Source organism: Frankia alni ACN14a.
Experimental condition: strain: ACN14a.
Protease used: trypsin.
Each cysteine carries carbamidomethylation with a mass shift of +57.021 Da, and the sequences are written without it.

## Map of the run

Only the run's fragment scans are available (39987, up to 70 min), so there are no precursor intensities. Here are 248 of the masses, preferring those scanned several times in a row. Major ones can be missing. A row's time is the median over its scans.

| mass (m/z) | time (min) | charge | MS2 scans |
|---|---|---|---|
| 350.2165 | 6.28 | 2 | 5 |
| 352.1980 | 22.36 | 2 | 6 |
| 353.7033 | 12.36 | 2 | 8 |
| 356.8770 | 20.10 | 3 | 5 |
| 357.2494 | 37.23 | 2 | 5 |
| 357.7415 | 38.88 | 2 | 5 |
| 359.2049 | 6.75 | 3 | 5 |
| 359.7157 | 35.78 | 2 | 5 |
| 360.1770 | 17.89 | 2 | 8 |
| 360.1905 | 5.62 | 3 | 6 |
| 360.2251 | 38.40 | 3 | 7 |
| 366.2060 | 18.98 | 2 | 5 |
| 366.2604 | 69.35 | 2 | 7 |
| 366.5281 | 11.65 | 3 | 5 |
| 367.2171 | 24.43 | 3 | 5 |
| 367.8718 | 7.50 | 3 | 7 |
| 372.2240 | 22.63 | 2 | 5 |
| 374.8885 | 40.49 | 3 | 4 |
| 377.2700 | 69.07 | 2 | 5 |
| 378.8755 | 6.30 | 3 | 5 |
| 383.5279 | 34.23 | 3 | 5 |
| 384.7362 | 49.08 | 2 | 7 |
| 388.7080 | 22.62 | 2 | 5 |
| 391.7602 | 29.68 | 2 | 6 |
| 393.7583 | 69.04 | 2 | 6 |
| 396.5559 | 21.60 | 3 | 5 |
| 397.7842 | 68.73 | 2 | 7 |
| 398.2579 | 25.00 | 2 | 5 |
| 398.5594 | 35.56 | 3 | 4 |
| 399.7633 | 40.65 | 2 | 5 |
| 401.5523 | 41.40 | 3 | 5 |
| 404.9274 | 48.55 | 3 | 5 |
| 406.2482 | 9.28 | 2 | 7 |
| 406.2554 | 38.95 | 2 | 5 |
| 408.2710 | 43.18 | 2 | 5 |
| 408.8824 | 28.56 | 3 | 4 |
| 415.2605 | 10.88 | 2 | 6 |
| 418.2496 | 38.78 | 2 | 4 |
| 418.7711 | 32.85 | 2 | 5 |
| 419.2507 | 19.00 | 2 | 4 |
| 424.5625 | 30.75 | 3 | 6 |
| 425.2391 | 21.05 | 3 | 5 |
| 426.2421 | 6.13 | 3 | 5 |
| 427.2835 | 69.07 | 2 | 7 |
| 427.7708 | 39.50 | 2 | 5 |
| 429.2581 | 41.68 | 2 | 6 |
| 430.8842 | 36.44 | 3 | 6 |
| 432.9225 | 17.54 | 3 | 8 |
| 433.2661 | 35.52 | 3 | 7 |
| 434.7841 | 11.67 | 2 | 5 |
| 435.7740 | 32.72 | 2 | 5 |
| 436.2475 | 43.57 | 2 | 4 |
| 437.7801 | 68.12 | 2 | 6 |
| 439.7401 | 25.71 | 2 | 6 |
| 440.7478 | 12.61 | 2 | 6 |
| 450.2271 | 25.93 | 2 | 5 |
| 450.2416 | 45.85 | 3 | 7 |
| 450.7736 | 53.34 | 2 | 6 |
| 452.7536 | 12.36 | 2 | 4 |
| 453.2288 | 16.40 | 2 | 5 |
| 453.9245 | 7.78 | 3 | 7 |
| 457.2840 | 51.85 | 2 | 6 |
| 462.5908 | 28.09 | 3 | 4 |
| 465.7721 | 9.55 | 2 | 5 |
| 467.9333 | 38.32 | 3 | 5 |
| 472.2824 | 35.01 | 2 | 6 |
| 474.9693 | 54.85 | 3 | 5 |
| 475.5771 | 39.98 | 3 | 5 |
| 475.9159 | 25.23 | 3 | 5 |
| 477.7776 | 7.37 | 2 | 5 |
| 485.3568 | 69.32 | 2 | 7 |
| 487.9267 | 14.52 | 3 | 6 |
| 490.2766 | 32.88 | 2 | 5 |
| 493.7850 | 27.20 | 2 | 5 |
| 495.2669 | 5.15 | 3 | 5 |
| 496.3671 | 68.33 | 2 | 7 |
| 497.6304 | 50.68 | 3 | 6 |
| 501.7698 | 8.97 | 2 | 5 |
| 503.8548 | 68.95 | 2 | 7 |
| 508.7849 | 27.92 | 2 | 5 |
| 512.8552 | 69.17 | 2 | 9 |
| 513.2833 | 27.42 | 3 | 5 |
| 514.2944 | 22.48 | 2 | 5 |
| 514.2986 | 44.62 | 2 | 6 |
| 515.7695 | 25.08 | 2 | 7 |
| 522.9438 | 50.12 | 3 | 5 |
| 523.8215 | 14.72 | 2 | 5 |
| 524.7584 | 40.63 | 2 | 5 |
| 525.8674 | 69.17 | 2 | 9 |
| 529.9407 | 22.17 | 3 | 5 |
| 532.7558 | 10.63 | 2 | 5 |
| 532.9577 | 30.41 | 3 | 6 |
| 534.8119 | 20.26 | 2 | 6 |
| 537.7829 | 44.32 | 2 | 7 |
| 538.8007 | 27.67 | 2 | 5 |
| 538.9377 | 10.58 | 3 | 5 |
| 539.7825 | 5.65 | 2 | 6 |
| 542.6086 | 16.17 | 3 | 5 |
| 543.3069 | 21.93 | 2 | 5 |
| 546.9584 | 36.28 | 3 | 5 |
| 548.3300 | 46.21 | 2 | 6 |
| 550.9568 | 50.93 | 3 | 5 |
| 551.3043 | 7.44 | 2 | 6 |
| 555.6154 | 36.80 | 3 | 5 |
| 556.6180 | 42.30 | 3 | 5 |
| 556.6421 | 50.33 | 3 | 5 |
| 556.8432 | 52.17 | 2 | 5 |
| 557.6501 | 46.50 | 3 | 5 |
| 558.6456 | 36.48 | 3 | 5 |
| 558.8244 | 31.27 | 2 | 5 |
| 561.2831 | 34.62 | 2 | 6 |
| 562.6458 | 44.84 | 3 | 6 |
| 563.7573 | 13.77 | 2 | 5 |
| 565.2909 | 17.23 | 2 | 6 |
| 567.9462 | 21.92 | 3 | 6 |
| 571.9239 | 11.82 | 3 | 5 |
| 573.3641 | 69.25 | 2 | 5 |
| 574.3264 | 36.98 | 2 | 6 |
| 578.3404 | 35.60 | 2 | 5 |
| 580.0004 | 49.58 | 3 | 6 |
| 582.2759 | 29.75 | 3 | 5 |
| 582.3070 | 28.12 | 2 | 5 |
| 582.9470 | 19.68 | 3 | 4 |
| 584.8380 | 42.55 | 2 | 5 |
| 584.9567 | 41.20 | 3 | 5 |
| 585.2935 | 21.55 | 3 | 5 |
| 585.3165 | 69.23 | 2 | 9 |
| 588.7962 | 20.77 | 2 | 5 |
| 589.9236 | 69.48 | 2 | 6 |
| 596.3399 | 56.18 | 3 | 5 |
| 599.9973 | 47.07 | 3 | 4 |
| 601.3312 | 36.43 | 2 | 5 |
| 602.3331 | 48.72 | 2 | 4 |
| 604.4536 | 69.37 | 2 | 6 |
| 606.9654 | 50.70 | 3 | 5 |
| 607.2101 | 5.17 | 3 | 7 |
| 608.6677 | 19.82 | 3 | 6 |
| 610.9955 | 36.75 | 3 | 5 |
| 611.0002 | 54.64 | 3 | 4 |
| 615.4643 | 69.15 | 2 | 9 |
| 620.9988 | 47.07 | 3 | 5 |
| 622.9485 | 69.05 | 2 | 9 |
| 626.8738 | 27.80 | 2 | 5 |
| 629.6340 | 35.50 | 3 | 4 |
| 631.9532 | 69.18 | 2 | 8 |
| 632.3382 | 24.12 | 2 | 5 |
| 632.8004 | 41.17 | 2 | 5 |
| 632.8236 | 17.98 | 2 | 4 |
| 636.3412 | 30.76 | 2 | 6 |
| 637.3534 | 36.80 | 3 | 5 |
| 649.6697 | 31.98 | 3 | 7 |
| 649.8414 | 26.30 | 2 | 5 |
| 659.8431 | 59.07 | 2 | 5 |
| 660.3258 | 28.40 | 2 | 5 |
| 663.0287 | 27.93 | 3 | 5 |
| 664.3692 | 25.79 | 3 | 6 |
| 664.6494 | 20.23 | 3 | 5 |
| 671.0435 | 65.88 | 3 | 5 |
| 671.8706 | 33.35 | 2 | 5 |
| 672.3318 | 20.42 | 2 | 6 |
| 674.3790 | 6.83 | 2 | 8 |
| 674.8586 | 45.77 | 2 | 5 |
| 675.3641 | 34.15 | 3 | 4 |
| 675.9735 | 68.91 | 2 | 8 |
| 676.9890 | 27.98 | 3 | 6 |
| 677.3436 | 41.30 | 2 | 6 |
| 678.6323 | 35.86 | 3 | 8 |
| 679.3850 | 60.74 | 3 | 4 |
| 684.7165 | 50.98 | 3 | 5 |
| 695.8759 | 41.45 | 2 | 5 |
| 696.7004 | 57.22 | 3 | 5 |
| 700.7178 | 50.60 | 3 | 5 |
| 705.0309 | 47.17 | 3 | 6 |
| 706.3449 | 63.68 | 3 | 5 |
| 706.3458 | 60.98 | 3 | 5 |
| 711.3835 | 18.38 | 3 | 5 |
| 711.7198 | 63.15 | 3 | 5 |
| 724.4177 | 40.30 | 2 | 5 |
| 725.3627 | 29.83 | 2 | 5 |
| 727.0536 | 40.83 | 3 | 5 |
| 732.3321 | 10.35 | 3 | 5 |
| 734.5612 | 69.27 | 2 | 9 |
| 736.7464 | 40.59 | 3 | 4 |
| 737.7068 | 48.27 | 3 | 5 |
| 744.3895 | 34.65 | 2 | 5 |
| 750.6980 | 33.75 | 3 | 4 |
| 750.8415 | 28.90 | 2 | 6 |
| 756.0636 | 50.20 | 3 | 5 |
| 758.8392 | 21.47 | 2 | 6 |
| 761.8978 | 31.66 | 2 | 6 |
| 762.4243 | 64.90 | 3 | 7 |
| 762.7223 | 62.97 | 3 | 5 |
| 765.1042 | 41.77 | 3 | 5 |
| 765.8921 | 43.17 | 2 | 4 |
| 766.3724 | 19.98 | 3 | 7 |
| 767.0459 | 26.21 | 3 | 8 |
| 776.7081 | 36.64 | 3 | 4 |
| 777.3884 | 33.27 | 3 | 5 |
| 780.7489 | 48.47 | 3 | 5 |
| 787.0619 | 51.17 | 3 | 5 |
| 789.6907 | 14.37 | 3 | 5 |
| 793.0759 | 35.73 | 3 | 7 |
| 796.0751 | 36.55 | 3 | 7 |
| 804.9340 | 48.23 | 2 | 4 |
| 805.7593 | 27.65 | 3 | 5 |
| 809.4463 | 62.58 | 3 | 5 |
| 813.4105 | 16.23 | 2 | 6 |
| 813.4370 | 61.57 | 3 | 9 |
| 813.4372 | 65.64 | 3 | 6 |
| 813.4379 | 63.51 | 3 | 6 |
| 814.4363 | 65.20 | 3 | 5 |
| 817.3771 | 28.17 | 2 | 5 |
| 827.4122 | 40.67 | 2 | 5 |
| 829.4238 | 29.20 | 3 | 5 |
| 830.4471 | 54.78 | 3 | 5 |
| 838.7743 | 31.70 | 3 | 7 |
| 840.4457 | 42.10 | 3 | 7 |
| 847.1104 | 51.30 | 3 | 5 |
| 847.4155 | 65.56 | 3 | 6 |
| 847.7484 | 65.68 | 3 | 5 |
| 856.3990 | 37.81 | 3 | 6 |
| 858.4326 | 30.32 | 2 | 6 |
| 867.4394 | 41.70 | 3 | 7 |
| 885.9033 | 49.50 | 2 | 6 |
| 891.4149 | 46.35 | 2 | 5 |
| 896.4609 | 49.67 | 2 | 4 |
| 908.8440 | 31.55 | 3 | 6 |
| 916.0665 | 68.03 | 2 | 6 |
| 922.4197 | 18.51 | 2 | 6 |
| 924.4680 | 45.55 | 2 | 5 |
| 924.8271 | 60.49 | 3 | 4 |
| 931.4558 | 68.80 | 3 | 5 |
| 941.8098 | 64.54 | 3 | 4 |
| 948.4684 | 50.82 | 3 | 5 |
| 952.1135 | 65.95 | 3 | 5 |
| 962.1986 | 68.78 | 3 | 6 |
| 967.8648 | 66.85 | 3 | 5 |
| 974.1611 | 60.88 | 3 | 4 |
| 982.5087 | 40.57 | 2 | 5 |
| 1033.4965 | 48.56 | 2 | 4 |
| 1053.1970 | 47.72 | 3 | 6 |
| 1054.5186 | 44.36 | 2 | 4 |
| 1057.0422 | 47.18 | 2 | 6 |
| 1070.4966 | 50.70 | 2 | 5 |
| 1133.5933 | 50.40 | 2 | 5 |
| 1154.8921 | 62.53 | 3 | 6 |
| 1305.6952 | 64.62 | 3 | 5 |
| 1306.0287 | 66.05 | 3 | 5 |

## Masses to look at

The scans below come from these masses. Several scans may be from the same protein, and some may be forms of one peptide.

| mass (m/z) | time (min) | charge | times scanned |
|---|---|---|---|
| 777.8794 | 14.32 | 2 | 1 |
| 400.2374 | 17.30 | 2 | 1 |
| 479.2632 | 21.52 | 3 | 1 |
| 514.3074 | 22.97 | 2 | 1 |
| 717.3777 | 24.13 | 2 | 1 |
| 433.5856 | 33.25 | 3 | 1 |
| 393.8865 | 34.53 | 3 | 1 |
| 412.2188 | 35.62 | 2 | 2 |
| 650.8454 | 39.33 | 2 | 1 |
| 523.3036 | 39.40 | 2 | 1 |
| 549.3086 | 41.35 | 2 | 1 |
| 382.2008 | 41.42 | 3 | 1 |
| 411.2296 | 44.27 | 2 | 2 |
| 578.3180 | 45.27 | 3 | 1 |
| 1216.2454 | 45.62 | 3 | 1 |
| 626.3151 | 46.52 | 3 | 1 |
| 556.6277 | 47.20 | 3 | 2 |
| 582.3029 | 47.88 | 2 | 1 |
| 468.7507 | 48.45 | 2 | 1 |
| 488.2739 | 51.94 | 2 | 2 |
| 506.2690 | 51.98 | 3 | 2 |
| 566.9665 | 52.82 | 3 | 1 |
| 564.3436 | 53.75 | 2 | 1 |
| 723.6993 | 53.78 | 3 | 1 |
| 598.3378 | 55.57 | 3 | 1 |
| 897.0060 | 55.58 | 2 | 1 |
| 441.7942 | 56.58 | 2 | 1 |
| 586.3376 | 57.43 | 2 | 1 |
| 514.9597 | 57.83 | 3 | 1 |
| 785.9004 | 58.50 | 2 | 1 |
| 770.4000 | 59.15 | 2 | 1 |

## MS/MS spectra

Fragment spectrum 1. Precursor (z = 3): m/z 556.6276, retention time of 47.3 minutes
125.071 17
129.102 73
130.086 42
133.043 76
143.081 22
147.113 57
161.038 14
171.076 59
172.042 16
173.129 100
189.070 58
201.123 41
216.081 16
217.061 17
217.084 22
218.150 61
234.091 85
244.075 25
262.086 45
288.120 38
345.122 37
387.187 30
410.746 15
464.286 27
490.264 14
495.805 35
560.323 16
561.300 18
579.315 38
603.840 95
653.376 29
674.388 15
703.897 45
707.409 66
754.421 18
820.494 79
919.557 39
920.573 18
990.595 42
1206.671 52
Best match: CTTVSEAVIKDFVAK, very strong
Ions assigned: 147.113 -> y1; 218.150 -> y2; 464.286 -> y4; 579.315 -> y5; 707.409 -> y6; 820.494 -> y7; 410.746 -> y7²⁺; 919.557 -> y8; 990.595 -> y9; 495.805 -> y9²⁺; 560.323 -> y10²⁺; 1206.671 -> y11; 603.840 -> y11²⁺; 653.376 -> y12²⁺; 703.897 -> y13²⁺; 754.421 -> y14²⁺; 262.086 -> b2; 129.102 -> y1-H2O; 130.086 -> y1-NH3; 201.123 -> y2-NH3; 561.300 -> y5-H2O; 244.075 -> b2-H2O; 345.122 -> b3-H2O; 133.043 -> a1; 234.091 -> a2; 217.084 -> internal SE; 288.120 -> internal SEA; 387.187 -> internal VSEA; 490.264 -> internal KDFV

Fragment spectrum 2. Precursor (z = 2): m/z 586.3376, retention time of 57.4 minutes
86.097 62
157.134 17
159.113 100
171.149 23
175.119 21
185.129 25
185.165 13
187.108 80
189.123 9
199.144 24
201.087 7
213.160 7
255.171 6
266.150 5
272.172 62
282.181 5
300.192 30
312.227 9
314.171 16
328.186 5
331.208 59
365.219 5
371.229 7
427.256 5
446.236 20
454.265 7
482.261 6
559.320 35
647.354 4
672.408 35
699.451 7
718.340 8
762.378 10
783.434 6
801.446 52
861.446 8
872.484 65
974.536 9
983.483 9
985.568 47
Best match: SVLAEILDGVR, very strong
Ions assigned: 175.119 -> y1; 331.208 -> y3; 446.236 -> y4; 559.320 -> y5; 672.408 -> y6; 801.446 -> y7; 872.484 -> y8; 985.568 -> y9; 187.108 -> b2; 300.192 -> b3; 371.229 -> b4; 783.434 -> y7-H2O; 282.181 -> b3-H2O; 482.261 -> b5-H2O; 159.113 -> a2; 157.134 -> internal LA-CO; 185.129 -> internal LA; 185.165 -> internal VL-CO; 201.087 -> internal AE; 213.160 -> internal VL; 314.171 -> internal LAE; 427.256 -> internal LAEI; 86.097 -> imm L/I
Further peaks fit a co-eluting peptide: VVLVDIFDPR, charge 2, m/z 586.84; its peaks: 199.144 -> b2; 272.172 -> y2; 312.227 -> b3; 647.354 -> y5; 762.378 -> y6; 861.446 -> y7; 974.536 -> y8

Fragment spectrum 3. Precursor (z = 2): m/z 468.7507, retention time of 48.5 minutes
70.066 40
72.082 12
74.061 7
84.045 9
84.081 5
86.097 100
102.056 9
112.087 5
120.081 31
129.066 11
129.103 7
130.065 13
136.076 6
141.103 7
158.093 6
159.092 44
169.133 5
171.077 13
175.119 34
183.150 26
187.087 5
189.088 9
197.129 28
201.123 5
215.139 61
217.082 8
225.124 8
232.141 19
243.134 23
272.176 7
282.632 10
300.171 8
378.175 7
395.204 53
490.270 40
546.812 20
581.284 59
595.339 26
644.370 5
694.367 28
Best match: ELLWYGR, very strong
Ions assigned: 175.119 -> y1; 232.141 -> y2; 395.204 -> y3; 581.284 -> y4; 694.367 -> y5; 243.134 -> b2; 158.093 -> y1-NH3; 378.175 -> y3-NH3; 282.632 -> y4-NH3²⁺; 225.124 -> b2-H2O; 102.056 -> a1; 215.139 -> a2; 272.176 -> internal LW-CO; 300.171 -> internal LW; 84.045 -> imm E-H2O; 86.097 -> imm L/I; 112.087 -> imm R-NH3; 136.076 -> imm Y; 159.092 -> imm W

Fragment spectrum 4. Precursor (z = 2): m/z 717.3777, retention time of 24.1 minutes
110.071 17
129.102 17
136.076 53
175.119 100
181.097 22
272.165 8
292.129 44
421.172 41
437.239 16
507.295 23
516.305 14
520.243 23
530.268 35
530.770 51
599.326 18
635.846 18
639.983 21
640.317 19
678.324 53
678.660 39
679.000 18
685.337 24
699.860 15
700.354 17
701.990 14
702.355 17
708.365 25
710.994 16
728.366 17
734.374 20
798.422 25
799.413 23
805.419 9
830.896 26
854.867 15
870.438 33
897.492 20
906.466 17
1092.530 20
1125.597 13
Best match: YQEVVLGEQGRR, very strong
Ions assigned: 175.119 -> y1; 516.305 -> y4; 507.295 -> y9²⁺; 635.846 -> y11²⁺; 292.129 -> b2; 421.172 -> b3; 520.243 -> b4; 685.337 -> y6-NH3; 798.422 -> y7-NH3; 897.492 -> y8-NH3; 1125.597 -> y10-NH3; 136.076 -> imm Y

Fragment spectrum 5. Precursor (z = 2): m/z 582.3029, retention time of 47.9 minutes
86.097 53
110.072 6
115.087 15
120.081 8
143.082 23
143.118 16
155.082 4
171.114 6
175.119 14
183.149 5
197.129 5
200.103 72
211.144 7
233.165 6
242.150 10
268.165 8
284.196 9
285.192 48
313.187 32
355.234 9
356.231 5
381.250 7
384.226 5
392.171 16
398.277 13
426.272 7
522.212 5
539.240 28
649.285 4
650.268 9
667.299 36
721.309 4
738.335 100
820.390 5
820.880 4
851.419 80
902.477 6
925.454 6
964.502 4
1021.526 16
Best match: AAGLLAQFGCR, very strong
Ions assigned: 175.119 -> y1; 392.171 -> y3; 539.240 -> y4; 667.299 -> y5; 738.335 -> y6; 851.419 -> y7; 964.502 -> y8; 1021.526 -> y9; 143.082 -> b2; 200.103 -> b3; 313.187 -> b4; 426.272 -> b5; 522.212 -> y4-NH3; 650.268 -> y5-NH3; 721.309 -> y6-NH3; 115.087 -> a2; 285.192 -> a4; 398.277 -> a5; 143.118 -> internal GL-CO; 171.114 -> internal GL; 242.150 -> internal AGL; 284.196 -> internal GLL; 355.234 -> internal AGLL; 86.097 -> imm L/I; 120.081 -> imm F

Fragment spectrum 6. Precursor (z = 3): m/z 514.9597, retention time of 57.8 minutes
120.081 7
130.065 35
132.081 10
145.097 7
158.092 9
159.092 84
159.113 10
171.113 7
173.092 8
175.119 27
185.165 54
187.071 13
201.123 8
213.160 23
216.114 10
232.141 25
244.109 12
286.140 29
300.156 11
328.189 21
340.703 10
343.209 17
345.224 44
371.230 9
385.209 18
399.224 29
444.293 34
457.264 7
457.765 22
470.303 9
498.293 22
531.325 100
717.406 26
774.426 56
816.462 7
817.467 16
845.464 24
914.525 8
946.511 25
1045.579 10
Best match: VLDAVVTAGWSVLGR, very strong
Ions assigned: 175.119 -> y1; 232.141 -> y2; 345.224 -> y3; 444.293 -> y4; 531.325 -> y5; 717.406 -> y6; 774.426 -> y7; 845.464 -> y8; 946.511 -> y9; 1045.579 -> y10; 213.160 -> b2; 328.189 -> b3; 399.224 -> b4; 498.293 -> b5; 158.092 -> y1-NH3; 185.165 -> a2; 371.230 -> a4; 145.097 -> internal TA-CO; 171.113 -> internal AV; 173.092 -> internal TA; 187.071 -> internal DA; 201.123 -> internal VT; 216.114 -> internal GW-CO; 244.109 -> internal GW; 286.140 -> internal DAV; 300.156 -> internal LDA; 385.209 -> internal DAVV; 159.092 -> imm W

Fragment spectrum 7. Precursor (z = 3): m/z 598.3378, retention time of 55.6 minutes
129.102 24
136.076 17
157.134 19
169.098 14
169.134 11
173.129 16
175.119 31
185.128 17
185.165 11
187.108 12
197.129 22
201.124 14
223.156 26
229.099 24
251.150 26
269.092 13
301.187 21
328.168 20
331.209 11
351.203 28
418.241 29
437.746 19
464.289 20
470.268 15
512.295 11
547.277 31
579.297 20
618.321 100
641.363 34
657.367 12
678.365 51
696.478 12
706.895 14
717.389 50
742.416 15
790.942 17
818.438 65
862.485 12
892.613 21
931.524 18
Best match: LAPMVPPGVITVAESGVR, very strong
Ions assigned: 175.119 -> y1; 331.209 -> y3; 418.241 -> y4; 618.321 -> y6; 717.389 -> y7; 818.438 -> y8; 931.524 -> y9; 641.363 -> y13²⁺; 185.128 -> b2; 512.295 -> b5; 862.485 -> b9; 157.134 -> a2; 169.098 -> internal AP; 169.134 -> internal VP-CO; 173.129 -> internal TV-CO; 197.129 -> internal VP; 201.124 -> internal TV; 229.099 -> internal PM; 328.168 -> internal PMV; 351.203 -> internal VPPG; 464.289 -> internal PPGVI; 579.297 -> internal PMVPPG

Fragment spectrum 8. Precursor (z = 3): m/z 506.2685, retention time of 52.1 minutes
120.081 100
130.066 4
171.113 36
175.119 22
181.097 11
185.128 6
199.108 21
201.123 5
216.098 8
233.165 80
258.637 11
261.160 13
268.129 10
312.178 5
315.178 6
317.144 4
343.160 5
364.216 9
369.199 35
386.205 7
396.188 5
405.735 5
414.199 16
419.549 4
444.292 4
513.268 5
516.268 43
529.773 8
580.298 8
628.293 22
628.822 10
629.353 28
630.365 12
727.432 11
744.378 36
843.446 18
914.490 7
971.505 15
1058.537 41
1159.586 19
Best match: LFPTSGAVDLFGHR, very strong
Ions assigned: 175.119 -> y1; 312.178 -> y2; 369.199 -> y3; 516.268 -> y4; 258.637 -> y4²⁺; 629.353 -> y5; 315.178 -> y5²⁺; 744.378 -> y6; 843.446 -> y7; 914.490 -> y8; 971.505 -> y9; 1058.537 -> y10; 529.773 -> y10²⁺; 1159.586 -> y11; 580.298 -> y11²⁺; 628.822 -> y12²⁺; 419.549 -> y12³⁺; 261.160 -> b2; 233.165 -> a2; 171.113 -> internal AV; 181.097 -> internal PT-H2O; 199.108 -> internal PT; 216.098 -> internal SGA; 317.144 -> internal TSGA; 343.160 -> internal PTSG; 414.199 -> internal PTSGA; 513.268 -> internal PTSGAV; 120.081 -> imm F

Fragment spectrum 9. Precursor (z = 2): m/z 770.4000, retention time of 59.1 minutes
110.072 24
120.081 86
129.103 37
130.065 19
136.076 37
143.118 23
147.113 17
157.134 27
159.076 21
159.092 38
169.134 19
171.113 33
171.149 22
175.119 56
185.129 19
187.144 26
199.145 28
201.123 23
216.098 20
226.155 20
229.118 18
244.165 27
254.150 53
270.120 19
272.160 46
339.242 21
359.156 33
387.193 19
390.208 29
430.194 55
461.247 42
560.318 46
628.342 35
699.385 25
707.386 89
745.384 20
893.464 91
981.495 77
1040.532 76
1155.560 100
Best match: LGTIDFWFVAGGTR, very strong
Ions assigned: 175.119 -> y1; 390.208 -> y4; 461.247 -> y5; 560.318 -> y6; 707.386 -> y7; 893.464 -> y8; 1040.532 -> y9; 1155.560 -> y10; 171.113 -> b2; 272.160 -> b3; 254.150 -> b3-H2O; 143.118 -> a2; 244.165 -> a3; 159.076 -> internal GT; 201.123 -> internal ID-CO; 216.098 -> internal GGT; 229.118 -> internal ID; 120.081 -> imm F; 159.092 -> imm W

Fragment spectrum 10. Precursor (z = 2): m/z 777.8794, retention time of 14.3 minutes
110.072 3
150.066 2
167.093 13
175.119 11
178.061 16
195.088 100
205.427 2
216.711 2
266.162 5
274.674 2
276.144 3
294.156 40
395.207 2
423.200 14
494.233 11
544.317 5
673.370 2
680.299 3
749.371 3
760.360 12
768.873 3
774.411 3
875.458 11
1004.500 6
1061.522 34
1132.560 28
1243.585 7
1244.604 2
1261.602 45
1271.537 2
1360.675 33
Best match: GHVEAGETTEQAAVR, very strong
Ions assigned: 175.119 -> y1; 544.317 -> y5; 673.370 -> y6; 774.411 -> y7; 875.458 -> y8; 1004.500 -> y9; 1061.522 -> y10; 1132.560 -> y11; 1261.602 -> y12; 1360.675 -> y13; 749.371 -> y14²⁺; 195.088 -> b2; 294.156 -> b3; 423.200 -> b4; 494.233 -> b5; 680.299 -> b7; 1243.585 -> y12-H2O; 276.144 -> b3-H2O; 167.093 -> a2; 266.162 -> a3; 395.207 -> a4; 768.873 -> precursor-H2O²⁺; 110.072 -> imm H

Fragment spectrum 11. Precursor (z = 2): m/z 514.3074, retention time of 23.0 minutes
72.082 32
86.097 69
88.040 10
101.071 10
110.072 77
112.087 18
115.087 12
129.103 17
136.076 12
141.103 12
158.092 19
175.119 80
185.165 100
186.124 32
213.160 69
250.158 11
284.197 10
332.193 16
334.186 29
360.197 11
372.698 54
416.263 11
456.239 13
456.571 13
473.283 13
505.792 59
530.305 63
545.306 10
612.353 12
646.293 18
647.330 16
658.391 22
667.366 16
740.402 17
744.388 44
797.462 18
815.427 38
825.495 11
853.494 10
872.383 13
Best match: NVRLEQLR, strong
Ions assigned: 175.119 -> y1; 416.263 -> y3; 545.306 -> y4; 658.391 -> y5; 612.353 -> b5; 740.402 -> b6; 853.494 -> b7; 158.092 -> y1-NH3; 797.462 -> y6-NH3; 186.124 -> a2; 825.495 -> a7; 505.792 -> precursor-NH3²⁺; 72.082 -> imm V; 86.097 -> imm L/I; 101.071 -> imm Q; 112.087 -> imm R-NH3
Further peaks fit a co-eluting peptide: VIAPDTVQGK, charge 2, m/z 514.29; its peaks: 213.160 -> b2; 284.197 -> b3; 332.193 -> y3; 744.388 -> y7; 815.427 -> y8

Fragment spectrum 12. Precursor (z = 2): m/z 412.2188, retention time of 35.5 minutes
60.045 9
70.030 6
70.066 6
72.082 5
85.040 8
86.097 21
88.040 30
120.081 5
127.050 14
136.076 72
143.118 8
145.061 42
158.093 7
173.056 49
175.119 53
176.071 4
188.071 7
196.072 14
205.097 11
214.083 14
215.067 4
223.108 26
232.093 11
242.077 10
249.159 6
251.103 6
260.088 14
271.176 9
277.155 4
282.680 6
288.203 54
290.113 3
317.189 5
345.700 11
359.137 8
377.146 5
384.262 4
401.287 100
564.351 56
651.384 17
Best match: DGSYLLR, very strong
Ions assigned: 175.119 -> y1; 288.203 -> y2; 401.287 -> y3; 564.351 -> y4; 282.680 -> y4²⁺; 651.384 -> y5; 173.056 -> b2; 260.088 -> b3; 158.093 -> y1-NH3; 271.176 -> y2-NH3; 384.262 -> y3-NH3; 317.189 -> y5-H2O²⁺; 345.700 -> y6-H2O²⁺; 242.077 -> b3-H2O; 88.040 -> a1; 145.061 -> a2; 232.093 -> a3; 223.108 -> internal SY-CO; 249.159 -> internal YL-CO; 251.103 -> internal SY; 277.155 -> internal YL; 60.045 -> imm S; 86.097 -> imm L/I; 136.076 -> imm Y

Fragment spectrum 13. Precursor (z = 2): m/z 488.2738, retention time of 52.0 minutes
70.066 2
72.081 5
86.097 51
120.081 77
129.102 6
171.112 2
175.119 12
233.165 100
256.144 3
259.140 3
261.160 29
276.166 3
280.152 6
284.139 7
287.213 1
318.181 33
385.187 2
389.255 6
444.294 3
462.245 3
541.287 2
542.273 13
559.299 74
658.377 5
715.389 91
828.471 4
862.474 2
Best match: FIGVPWTR, very strong
Ions assigned: 175.119 -> y1; 276.166 -> y2; 462.245 -> y3; 559.299 -> y4; 280.152 -> y4²⁺; 715.389 -> y6; 828.471 -> y7; 261.160 -> b2; 318.181 -> b3; 259.140 -> y2-NH3; 541.287 -> y4-H2O; 542.273 -> y4-NH3; 233.165 -> a2; 171.112 -> internal IG; 256.144 -> internal PW-CO; 284.139 -> internal PW; 385.187 -> internal PWT; 70.066 -> imm P; 72.081 -> imm V; 86.097 -> imm L/I; 120.081 -> imm F

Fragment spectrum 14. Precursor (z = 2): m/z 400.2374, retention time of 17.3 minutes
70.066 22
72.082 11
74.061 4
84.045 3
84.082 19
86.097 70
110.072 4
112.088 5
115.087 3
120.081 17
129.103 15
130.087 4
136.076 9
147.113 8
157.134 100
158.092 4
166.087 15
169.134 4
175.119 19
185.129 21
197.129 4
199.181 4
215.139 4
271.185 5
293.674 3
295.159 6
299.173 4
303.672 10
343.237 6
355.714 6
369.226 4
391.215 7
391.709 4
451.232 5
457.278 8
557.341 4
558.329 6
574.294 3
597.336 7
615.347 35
Best match: ALGTGGPVK, very strong
Ions assigned: 147.113 -> y1; 343.237 -> y3; 457.278 -> y5; 558.329 -> y6; 615.347 -> y7; 185.129 -> b2; 129.103 -> y1-H2O; 130.087 -> y1-NH3; 597.336 -> y7-H2O; 299.173 -> y7-H2O²⁺; 355.714 -> y8-H2O²⁺; 157.134 -> a2; 169.134 -> internal PV-CO; 197.129 -> internal PV; 70.066 -> imm P; 72.082 -> imm V; 74.061 -> imm T; 84.082 -> imm K-NH3; 86.097 -> imm L/I

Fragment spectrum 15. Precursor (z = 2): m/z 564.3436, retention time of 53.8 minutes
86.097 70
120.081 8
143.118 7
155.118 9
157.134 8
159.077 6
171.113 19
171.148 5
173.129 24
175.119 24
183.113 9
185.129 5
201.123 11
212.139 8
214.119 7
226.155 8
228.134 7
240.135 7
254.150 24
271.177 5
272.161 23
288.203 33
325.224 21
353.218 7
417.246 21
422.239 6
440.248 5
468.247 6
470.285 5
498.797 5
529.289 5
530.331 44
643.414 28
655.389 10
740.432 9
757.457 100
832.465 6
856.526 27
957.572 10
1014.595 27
Best match: LGTVNLLELR, very strong
Ions assigned: 175.119 -> y1; 288.203 -> y2; 417.246 -> y3; 530.331 -> y4; 643.414 -> y5; 757.457 -> y6; 856.526 -> y7; 957.572 -> y8; 1014.595 -> y9; 171.113 -> b2; 272.161 -> b3; 271.177 -> y2-NH3; 740.432 -> y6-NH3; 470.285 -> y8-H2O²⁺; 498.797 -> y9-H2O²⁺; 254.150 -> b3-H2O; 353.218 -> b4-H2O; 468.247 -> b5-NH3; 143.118 -> a2; 159.077 -> internal GT; 173.129 -> internal TV-CO; 183.113 -> internal TV-H2O; 201.123 -> internal TV; 214.119 -> internal VN; 228.134 -> internal NL; 86.097 -> imm L/I

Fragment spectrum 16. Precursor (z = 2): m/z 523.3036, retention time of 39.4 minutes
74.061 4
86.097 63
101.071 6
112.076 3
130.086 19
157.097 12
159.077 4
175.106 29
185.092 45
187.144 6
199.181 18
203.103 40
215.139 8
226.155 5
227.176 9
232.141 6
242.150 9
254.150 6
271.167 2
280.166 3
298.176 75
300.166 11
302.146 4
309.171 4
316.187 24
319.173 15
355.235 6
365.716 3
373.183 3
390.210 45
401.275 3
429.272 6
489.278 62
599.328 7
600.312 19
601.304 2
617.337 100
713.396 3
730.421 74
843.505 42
Best match: TTLLQVASGR, very strong
Ions assigned: 232.141 -> y2; 319.173 -> y3; 390.210 -> y4; 489.278 -> y5; 617.337 -> y6; 309.171 -> y6²⁺; 730.421 -> y7; 365.716 -> y7²⁺; 843.505 -> y8; 203.103 -> b2; 316.187 -> b3; 429.272 -> b4; 302.146 -> y3-NH3; 373.183 -> y4-NH3; 599.328 -> y6-H2O; 600.312 -> y6-NH3; 300.166 -> y6-H2O²⁺; 713.396 -> y7-NH3; 185.092 -> b2-H2O; 298.176 -> b3-H2O; 74.061 -> a1; 175.106 -> a2; 401.275 -> a4; 159.077 -> internal AS; 187.144 -> internal TL-CO; 199.181 -> internal LL-CO; 215.139 -> internal TL; 227.176 -> internal LL; 242.150 -> internal LQ; 355.235 -> internal LLQ; 86.097 -> imm L/I; 101.071 -> imm Q

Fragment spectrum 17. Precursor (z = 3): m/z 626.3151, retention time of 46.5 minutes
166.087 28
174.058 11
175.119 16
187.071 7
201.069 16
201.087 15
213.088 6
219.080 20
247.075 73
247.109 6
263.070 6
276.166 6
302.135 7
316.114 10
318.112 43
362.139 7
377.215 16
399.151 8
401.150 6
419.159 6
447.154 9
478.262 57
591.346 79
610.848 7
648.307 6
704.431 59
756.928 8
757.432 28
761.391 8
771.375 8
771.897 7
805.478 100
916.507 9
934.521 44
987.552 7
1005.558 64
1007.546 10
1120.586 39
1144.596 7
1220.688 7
Best match: STFPDGKHFVLTAWDR, strong
Ions assigned: 175.119 -> y1; 648.307 -> y5; 761.391 -> y6; 1007.546 -> y8; 1144.596 -> y9

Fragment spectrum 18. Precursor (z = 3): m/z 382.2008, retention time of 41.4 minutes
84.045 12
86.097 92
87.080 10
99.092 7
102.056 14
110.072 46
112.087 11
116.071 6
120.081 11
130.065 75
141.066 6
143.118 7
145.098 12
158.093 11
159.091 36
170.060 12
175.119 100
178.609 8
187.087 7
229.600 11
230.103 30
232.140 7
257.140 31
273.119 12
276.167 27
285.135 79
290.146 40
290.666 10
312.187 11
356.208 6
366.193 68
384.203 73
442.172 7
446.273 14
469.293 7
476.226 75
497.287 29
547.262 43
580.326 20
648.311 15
Best match: HFVLTAWDR, very strong
Ions assigned: 175.119 -> y1; 290.146 -> y2; 476.226 -> y3; 547.262 -> y4; 648.311 -> y5; 285.135 -> b2; 384.203 -> b3; 497.287 -> b4; 158.093 -> y1-NH3; 273.119 -> y2-NH3; 230.103 -> y3-NH3²⁺; 366.193 -> b3-H2O; 580.326 -> b5-H2O; 290.666 -> b5-H2O²⁺; 257.140 -> a2; 356.208 -> a3; 469.293 -> a4; 86.097 -> imm L/I; 110.072 -> imm H; 112.087 -> imm R-NH3; 120.081 -> imm F; 159.091 -> imm W

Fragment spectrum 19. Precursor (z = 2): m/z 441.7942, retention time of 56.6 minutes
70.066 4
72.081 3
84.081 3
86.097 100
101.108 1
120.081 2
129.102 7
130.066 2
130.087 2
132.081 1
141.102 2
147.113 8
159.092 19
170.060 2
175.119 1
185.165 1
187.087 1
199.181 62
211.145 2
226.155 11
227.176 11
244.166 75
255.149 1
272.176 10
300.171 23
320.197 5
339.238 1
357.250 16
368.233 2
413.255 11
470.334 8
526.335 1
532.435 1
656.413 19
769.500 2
Best match: LLWLLPK, very strong
Ions assigned: 147.113 -> y1; 244.166 -> y2; 357.250 -> y3; 470.334 -> y4; 656.413 -> y5; 769.500 -> y6; 227.176 -> b2; 413.255 -> b3; 526.335 -> b4; 129.102 -> y1-H2O; 130.087 -> y1-NH3; 226.155 -> y2-H2O; 339.238 -> y3-H2O; 320.197 -> y5-NH3²⁺; 199.181 -> a2; 211.145 -> internal LP; 272.176 -> internal LW-CO; 300.171 -> internal LW; 70.066 -> imm P; 84.081 -> imm K-NH3; 86.097 -> imm L/I; 101.108 -> imm K; 159.092 -> imm W

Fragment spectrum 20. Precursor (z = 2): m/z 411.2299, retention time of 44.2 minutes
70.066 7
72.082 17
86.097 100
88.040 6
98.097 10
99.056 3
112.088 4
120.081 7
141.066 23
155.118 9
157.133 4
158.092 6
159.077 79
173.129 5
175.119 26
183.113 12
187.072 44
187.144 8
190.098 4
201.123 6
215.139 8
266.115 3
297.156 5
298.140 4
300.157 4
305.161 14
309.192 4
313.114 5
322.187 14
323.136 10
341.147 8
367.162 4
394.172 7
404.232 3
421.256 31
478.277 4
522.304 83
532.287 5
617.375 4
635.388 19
Best match: DALTVFR, very strong
Ions assigned: 175.119 -> y1; 322.187 -> y2; 421.256 -> y3; 522.304 -> y4; 635.388 -> y5; 187.072 -> b2; 300.157 -> b3; 158.092 -> y1-NH3; 305.161 -> y2-NH3; 404.232 -> y3-NH3; 617.375 -> y5-H2O; 309.192 -> y5-H2O²⁺; 88.040 -> a1; 159.077 -> a2; 173.129 -> internal TV-CO; 183.113 -> internal TV-H2O; 187.144 -> internal LT-CO; 201.123 -> internal TV; 215.139 -> internal LT; 72.082 -> imm V; 86.097 -> imm L/I; 112.088 -> imm R-NH3; 120.081 -> imm F

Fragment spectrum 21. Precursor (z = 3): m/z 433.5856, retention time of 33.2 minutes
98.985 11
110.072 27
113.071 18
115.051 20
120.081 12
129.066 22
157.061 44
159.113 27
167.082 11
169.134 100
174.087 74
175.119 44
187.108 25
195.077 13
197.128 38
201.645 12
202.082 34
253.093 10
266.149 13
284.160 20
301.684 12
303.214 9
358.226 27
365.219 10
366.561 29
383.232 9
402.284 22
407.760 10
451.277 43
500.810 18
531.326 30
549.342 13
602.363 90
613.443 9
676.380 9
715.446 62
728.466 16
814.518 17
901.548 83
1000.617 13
Best match: NSPVSVIAEVKR, very strong
Ions assigned: 175.119 -> y1; 303.214 -> y2; 402.284 -> y3; 201.645 -> y3²⁺; 531.326 -> y4; 602.363 -> y5; 301.684 -> y5²⁺; 715.446 -> y6; 358.226 -> y6²⁺; 814.518 -> y7; 407.760 -> y7²⁺; 901.548 -> y8; 451.277 -> y8²⁺; 1000.617 -> y9; 500.810 -> y9²⁺; 549.342 -> y10²⁺; 366.561 -> y10³⁺; 202.082 -> b2; 174.087 -> a2; 159.113 -> internal VS-CO; 169.134 -> internal PV-CO; 187.108 -> internal VS; 197.128 -> internal PV; 266.149 -> internal SPV-H2O; 284.160 -> internal SPV; 383.232 -> internal PVSV

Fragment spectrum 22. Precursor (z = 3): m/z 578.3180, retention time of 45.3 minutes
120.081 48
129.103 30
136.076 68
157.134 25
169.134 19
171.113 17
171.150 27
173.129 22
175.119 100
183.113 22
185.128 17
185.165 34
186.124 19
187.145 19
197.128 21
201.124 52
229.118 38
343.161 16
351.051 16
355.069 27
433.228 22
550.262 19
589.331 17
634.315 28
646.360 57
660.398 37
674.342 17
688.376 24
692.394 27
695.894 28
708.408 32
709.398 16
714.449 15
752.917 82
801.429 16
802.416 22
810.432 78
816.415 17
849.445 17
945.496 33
Best match: LDNVNVVRDGSYLLR, very strong
Ions assigned: 175.119 -> y1; 708.408 -> y6; 589.331 -> y10²⁺; 646.360 -> y11²⁺; 695.894 -> y12²⁺; 752.917 -> y13²⁺; 810.432 -> y14²⁺; 229.118 -> b2; 343.161 -> b3; 801.429 -> y14-H2O²⁺; 201.124 -> a2; 136.076 -> imm Y

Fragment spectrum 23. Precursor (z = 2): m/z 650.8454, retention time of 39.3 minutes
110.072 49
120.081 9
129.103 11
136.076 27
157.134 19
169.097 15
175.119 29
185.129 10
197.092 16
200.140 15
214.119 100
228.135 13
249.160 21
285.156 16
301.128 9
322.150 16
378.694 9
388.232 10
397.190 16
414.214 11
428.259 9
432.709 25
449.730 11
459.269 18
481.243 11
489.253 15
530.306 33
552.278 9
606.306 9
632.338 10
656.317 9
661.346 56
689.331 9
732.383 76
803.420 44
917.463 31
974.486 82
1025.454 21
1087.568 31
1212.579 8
Best match: VNLGNAAMAAAAAR, very strong
Ions assigned: 175.119 -> y1; 388.232 -> y4; 459.269 -> y5; 530.306 -> y6; 661.346 -> y7; 732.383 -> y8; 803.420 -> y9; 917.463 -> y10; 974.486 -> y11; 1087.568 -> y12; 214.119 -> b2; 197.092 -> b2-NH3; 481.243 -> b5-NH3; 552.278 -> b6-NH3; 200.140 -> internal NL-CO; 228.135 -> internal NL; 285.156 -> internal NLG

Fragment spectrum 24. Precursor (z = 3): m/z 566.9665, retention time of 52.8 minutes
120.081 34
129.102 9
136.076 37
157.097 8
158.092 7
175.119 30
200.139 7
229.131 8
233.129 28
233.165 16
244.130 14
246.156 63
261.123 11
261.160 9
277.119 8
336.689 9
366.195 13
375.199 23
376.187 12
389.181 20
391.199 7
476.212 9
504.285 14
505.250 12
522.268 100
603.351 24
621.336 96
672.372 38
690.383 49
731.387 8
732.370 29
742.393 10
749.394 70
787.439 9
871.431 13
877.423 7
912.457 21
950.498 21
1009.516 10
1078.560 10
Best match: KDFIVSPYQVFEAR, very strong
Ions assigned: 175.119 -> y1; 246.156 -> y2; 375.199 -> y3; 522.268 -> y4; 621.336 -> y5; 749.394 -> y6; 912.457 -> y7; 1009.516 -> y8; 244.130 -> b2; 391.199 -> b3; 504.285 -> b4; 603.351 -> b5; 690.383 -> b6; 787.439 -> b7; 950.498 -> b8; 1078.560 -> b9; 158.092 -> y1-NH3; 229.131 -> y2-NH3; 731.387 -> y6-H2O; 732.370 -> y6-NH3; 366.195 -> y6-H2O²⁺; 672.372 -> b6-H2O; 336.689 -> b6-H2O²⁺; 233.129 -> internal PY-CO; 233.165 -> internal FI-CO; 261.123 -> internal PY; 261.160 -> internal FI; 277.119 -> internal FE; 376.187 -> internal DFI; 389.181 -> internal PYQ; 476.212 -> internal SPYQ; 120.081 -> imm F; 136.076 -> imm Y

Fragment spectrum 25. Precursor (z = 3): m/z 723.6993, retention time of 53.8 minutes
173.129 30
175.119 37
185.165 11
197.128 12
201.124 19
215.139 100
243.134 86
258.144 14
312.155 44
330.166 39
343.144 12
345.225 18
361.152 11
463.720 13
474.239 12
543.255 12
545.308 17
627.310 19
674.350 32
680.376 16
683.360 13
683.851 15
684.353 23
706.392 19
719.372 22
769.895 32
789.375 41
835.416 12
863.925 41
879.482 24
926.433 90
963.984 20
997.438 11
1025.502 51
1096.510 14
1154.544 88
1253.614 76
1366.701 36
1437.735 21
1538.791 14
Best match: IESLGMTALVEVHDEAELGR, very strong
Ions assigned: 175.119 -> y1; 345.225 -> y3; 545.308 -> y5; 674.350 -> y6; 789.375 -> y7; 926.433 -> y8; 463.720 -> y8²⁺; 1025.502 -> y9; 1154.544 -> y10; 1253.614 -> y11; 627.310 -> y11²⁺; 1366.701 -> y12; 683.851 -> y12²⁺; 1437.735 -> y13; 719.372 -> y13²⁺; 1538.791 -> y14; 769.895 -> y14²⁺; 835.416 -> y15²⁺; 863.925 -> y16²⁺; 963.984 -> y18²⁺; 243.134 -> b2; 330.166 -> b3; 312.155 -> b3-H2O; 215.139 -> a2; 173.129 -> internal SL-CO; 201.124 -> internal SL; 258.144 -> internal SLG; 361.152 -> internal GMTA; 684.353 -> y12²⁺+i

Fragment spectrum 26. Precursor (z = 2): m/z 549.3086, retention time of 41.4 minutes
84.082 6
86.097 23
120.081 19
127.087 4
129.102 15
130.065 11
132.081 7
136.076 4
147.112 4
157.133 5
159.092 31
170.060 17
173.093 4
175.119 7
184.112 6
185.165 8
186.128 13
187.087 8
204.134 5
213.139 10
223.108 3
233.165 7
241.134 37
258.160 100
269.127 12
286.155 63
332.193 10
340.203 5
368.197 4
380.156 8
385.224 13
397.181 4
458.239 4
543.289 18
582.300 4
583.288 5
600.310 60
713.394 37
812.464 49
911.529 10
Best match: WVVLGPNGAGK, very strong
Ions assigned: 147.112 -> y1; 204.134 -> y2; 332.193 -> y4; 543.289 -> y6; 600.310 -> y7; 713.394 -> y8; 812.464 -> y9; 911.529 -> y10; 286.155 -> b2; 385.224 -> b3; 129.102 -> y1-H2O; 583.288 -> y7-NH3; 258.160 -> a2; 397.181 -> internal PNGAG; 84.082 -> imm K-NH3; 86.097 -> imm L/I; 159.092 -> imm W

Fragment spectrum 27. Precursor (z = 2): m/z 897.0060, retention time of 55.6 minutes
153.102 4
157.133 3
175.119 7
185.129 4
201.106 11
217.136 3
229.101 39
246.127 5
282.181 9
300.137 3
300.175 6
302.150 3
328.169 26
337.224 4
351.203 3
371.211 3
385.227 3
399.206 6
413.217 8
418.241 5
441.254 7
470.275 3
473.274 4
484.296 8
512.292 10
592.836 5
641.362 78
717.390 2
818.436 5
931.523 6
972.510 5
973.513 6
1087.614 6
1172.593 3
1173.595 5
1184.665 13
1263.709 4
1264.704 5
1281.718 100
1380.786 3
Same neutral mass as scan 7, in a different charge state and at about the same time. The peaks in common include scan 7's b2, b5, y1, y4, y7, y8, y9 and y13²⁺.
Best match: LAPMVPPGVITVAESGVR, very strong
Ions assigned: 175.119 -> y1; 418.241 -> y4; 717.390 -> y7; 818.436 -> y8; 931.523 -> y9; 1087.614 -> y11; 1184.665 -> y12; 592.836 -> y12²⁺; 1281.718 -> y13; 641.362 -> y13²⁺; 1380.786 -> y14; 185.129 -> b2; 282.181 -> b3; 512.292 -> b5; 1263.709 -> y13-H2O; 157.133 -> a2; 484.296 -> a5; 201.106 -> internal PM-CO; 229.101 -> internal PM; 300.137 -> internal APM; 328.169 -> internal PMV; 351.203 -> internal VPPG; 399.206 -> internal APMV; 1264.704 -> y13-H2O+i

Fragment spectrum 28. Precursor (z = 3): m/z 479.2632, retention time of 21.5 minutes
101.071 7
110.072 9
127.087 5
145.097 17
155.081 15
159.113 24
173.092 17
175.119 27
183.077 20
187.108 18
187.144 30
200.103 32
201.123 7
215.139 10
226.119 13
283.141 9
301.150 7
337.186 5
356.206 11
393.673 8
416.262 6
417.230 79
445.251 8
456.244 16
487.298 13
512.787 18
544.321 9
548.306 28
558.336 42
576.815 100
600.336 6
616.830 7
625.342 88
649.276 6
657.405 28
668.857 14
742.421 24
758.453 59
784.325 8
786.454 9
Best match: VSPGALAEVGSHRR, very strong
Ions assigned: 175.119 -> y1; 356.206 -> y6²⁺; 456.244 -> y8²⁺; 512.787 -> y9²⁺; 548.306 -> y10²⁺; 576.815 -> y11²⁺; 625.342 -> y12²⁺; 417.230 -> y12³⁺; 668.857 -> y13²⁺; 187.108 -> b2; 616.830 -> y12-NH3²⁺; 159.113 -> a2; 127.087 -> internal PG-CO; 155.081 -> internal PG; 226.119 -> internal PGA; 110.072 -> imm H

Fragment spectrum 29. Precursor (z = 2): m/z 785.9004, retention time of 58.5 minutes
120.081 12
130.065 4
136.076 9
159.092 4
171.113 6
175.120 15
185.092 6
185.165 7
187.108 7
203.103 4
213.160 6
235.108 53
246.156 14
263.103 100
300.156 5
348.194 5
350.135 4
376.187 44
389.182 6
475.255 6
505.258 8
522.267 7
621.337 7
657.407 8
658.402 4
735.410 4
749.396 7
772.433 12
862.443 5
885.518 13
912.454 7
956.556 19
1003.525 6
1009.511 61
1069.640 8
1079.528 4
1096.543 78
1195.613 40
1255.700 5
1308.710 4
Compared with scan 24, the neutral mass is about 128.09 Da lighter. Recurring here: scan 24's y1, y2, y4, y5, y6, y7 and y8. Moved by the same mass: scan 24's b3 to 263.103 (b2 here), b4 to 376.187 (b3 here), b5 to 475.255 (b4 here).
Best match: DFIVSPYQVFEAR, very strong
Ions assigned: 175.120 -> y1; 246.156 -> y2; 522.267 -> y4; 621.337 -> y5; 749.396 -> y6; 912.454 -> y7; 1009.511 -> y8; 505.258 -> y8²⁺; 1096.543 -> y9; 1195.613 -> y10; 263.103 -> b2; 376.187 -> b3; 475.255 -> b4; 235.108 -> a2; 348.194 -> a3; 185.092 -> internal SP; 185.165 -> internal IV-CO; 187.108 -> internal VS; 213.160 -> internal IV; 389.182 -> internal PYQ; 120.081 -> imm F; 136.076 -> imm Y

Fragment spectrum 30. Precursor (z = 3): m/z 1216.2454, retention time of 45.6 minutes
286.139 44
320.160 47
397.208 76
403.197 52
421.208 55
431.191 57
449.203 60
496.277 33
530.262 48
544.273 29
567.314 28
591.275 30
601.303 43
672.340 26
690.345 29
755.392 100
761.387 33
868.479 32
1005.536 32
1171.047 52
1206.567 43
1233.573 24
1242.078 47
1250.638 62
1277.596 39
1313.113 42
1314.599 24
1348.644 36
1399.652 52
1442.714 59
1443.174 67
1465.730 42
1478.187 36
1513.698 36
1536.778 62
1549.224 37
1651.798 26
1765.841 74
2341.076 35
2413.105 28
Best match: EVGYVAAASTAAAAAGCTGTVNDASQGSTHISTAVSYK selected as M+2, very strong
Ions assigned: 397.208 -> y3; 496.277 -> y4; 567.314 -> y5; 755.392 -> y7; 868.479 -> y8; 1005.536 -> y9; 1250.638 -> y12; 1465.730 -> y14; 1536.778 -> y15; 1651.798 -> y16; 1765.841 -> y17; 2341.076 -> y23; 1171.047 -> y23²⁺; 1206.567 -> y24²⁺; 1242.078 -> y25²⁺; 1277.596 -> y26²⁺; 1313.113 -> y27²⁺; 1348.644 -> y28²⁺; 1478.187 -> y31²⁺; 1513.698 -> y32²⁺; 1549.224 -> y33²⁺; 286.139 -> b3; 449.203 -> b4; 690.345 -> b7; 761.387 -> b8; 1233.573 -> y25-NH3²⁺; 431.191 -> b4-H2O; 530.262 -> b5-H2O; 601.303 -> b6-H2O; 672.340 -> b7-H2O; 421.208 -> a4; 320.160 -> internal VGY

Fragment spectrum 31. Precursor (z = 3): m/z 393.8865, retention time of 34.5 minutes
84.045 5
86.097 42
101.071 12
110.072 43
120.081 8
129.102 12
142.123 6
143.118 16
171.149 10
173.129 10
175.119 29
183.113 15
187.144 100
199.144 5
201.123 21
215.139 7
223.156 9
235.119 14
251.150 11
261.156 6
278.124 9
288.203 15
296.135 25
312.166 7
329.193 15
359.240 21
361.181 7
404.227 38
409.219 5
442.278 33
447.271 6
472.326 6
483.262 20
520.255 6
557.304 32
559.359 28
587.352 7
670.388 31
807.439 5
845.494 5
Best match: TISAHLDLPGR, very strong
Ions assigned: 175.119 -> y1; 329.193 -> y3; 442.278 -> y4; 557.304 -> y5; 670.388 -> y6; 404.227 -> y7²⁺; 483.262 -> y9²⁺; 215.139 -> b2; 312.166 -> y3-NH3; 187.144 -> a2; 173.129 -> internal IS-CO; 183.113 -> internal IS-H2O; 201.123 -> internal IS; 223.156 -> internal HL-CO; 251.150 -> internal HL; 278.124 -> internal SAH-H2O; 296.135 -> internal SAH; 409.219 -> internal ISAH; 86.097 -> imm L/I; 110.072 -> imm H

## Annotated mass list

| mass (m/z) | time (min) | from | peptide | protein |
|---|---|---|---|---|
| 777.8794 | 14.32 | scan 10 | GHVEAGETTEQAAVR | MutT/nudix family protein (Q0RAQ4) |
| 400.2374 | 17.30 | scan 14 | ALGTGGPVK | murD |
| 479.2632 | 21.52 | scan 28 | VSPGALAEVGSHRR | murD |
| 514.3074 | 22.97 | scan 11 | NVRLEQLR | DUF3105 domain-containing protein (Q0RRA1) |
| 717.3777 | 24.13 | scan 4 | YQEVVLGEQGRR | murD |
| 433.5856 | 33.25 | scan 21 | NSPVSVIAEVKR | trpC |
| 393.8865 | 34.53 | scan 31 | TISAHLDLPGR | murD |
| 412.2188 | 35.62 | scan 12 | DGSYLLR | ABC transporter ATP-binding protein (Q0RDZ2) |
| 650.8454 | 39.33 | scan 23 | VNLGNAAMAAAAAR | murD |
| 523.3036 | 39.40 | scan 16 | TTLLQVASGR | ABC transporter ATP-binding protein (Q0RDZ2) |
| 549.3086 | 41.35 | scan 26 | WVVLGPNGAGK | ABC transporter ATP-binding protein (Q0RDZ2) |
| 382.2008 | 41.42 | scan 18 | HFVLTAWDR | DUF3105 domain-containing protein (Q0RRA1) |
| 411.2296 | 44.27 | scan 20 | DALTVFR | trpC |
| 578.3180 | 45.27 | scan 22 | LDNVNVVRDGSYLLR | ABC transporter ATP-binding protein (Q0RDZ2) |
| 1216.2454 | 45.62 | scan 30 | EVGYVAAASTAAAAAGCTGTVNDASQGSTHISTAVSYK selected as M+2 | DUF3105 domain-containing protein (Q0RRA1) |
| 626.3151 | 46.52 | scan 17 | STFPDGKHFVLTAWDR | DUF3105 domain-containing protein (Q0RRA1) |
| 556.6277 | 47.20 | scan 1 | CTTVSEAVIKDFVAK | DUF3105 domain-containing protein (Q0RRA1) |
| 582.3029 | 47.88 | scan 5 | AAGLLAQFGCR | ABC transporter ATP-binding protein (Q0RDZ2) |
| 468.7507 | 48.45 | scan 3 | ELLWYGR | murD |
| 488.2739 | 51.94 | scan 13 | FIGVPWTR | DUF3105 domain-containing protein (Q0RRA1) |
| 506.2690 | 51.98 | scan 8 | LFPTSGAVDLFGHR | ABC transporter ATP-binding protein (Q0RDZ2) |
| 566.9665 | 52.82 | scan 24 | KDFIVSPYQVFEAR | trpC |
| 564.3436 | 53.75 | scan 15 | LGTVNLLELR | ABC transporter ATP-binding protein (Q0RDZ2) |
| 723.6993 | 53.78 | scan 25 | IESLGMTALVEVHDEAELGR | trpC |
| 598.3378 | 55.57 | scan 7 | LAPMVPPGVITVAESGVR | trpC |
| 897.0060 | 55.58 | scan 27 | LAPMVPPGVITVAESGVR | trpC |
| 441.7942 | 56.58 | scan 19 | LLWLLPK | MutT/nudix family protein (Q0RAQ4) |
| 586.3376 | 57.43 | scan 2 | SVLAEILDGVR | trpC |
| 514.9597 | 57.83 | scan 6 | VLDAVVTAGWSVLGR | ABC transporter ATP-binding protein (Q0RDZ2) |
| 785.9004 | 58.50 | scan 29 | DFIVSPYQVFEAR | trpC |
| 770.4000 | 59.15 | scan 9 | LGTIDFWFVAGGTR | MutT/nudix family protein (Q0RAQ4) |

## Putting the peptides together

- Scans 1, 11, 13, 17, 18 and 30: 6 peptides of DUF3105 domain-containing protein (FRAAL1258, Q0RRA1). These scans cover residues 9-16, 61-98, 166-189 and 193-207 of its 270 residues.
- Scans 2, 7, 20, 21, 24, 25, 27 and 29: 7 peptides of Indole-3-glycerol phosphate synthase (trpC, Q0RFX9). These scans cover residues 2-12, 39-57, 116-129, 155-174 and 203-220 of its 267 residues.
- Scans 3, 4, 14, 23, 28 and 31: 6 peptides of Lipid II isoglutaminyl synthase (glutamine-hydrolyzing) subunit MurT (murD, Q0RSZ2). These scans cover residues 46-59, 79-87, 237-268 and 291-302 of its 416 residues.
- Scans 5, 6, 8, 12, 15, 16, 22 and 26: 8 peptides of ABC transporter ATP-binding protein (FRAAL5692, Q0RDZ2). These scans cover residues 29-43, 55-99, 119-133 and 146-156 of its 295 residues.
- Scans 9, 10 and 19: 3 peptides of MutT/nudix family protein (FRAAL6863, Q0RAQ4). These scans cover residues 32-53 and 69-82 of its 141 residues.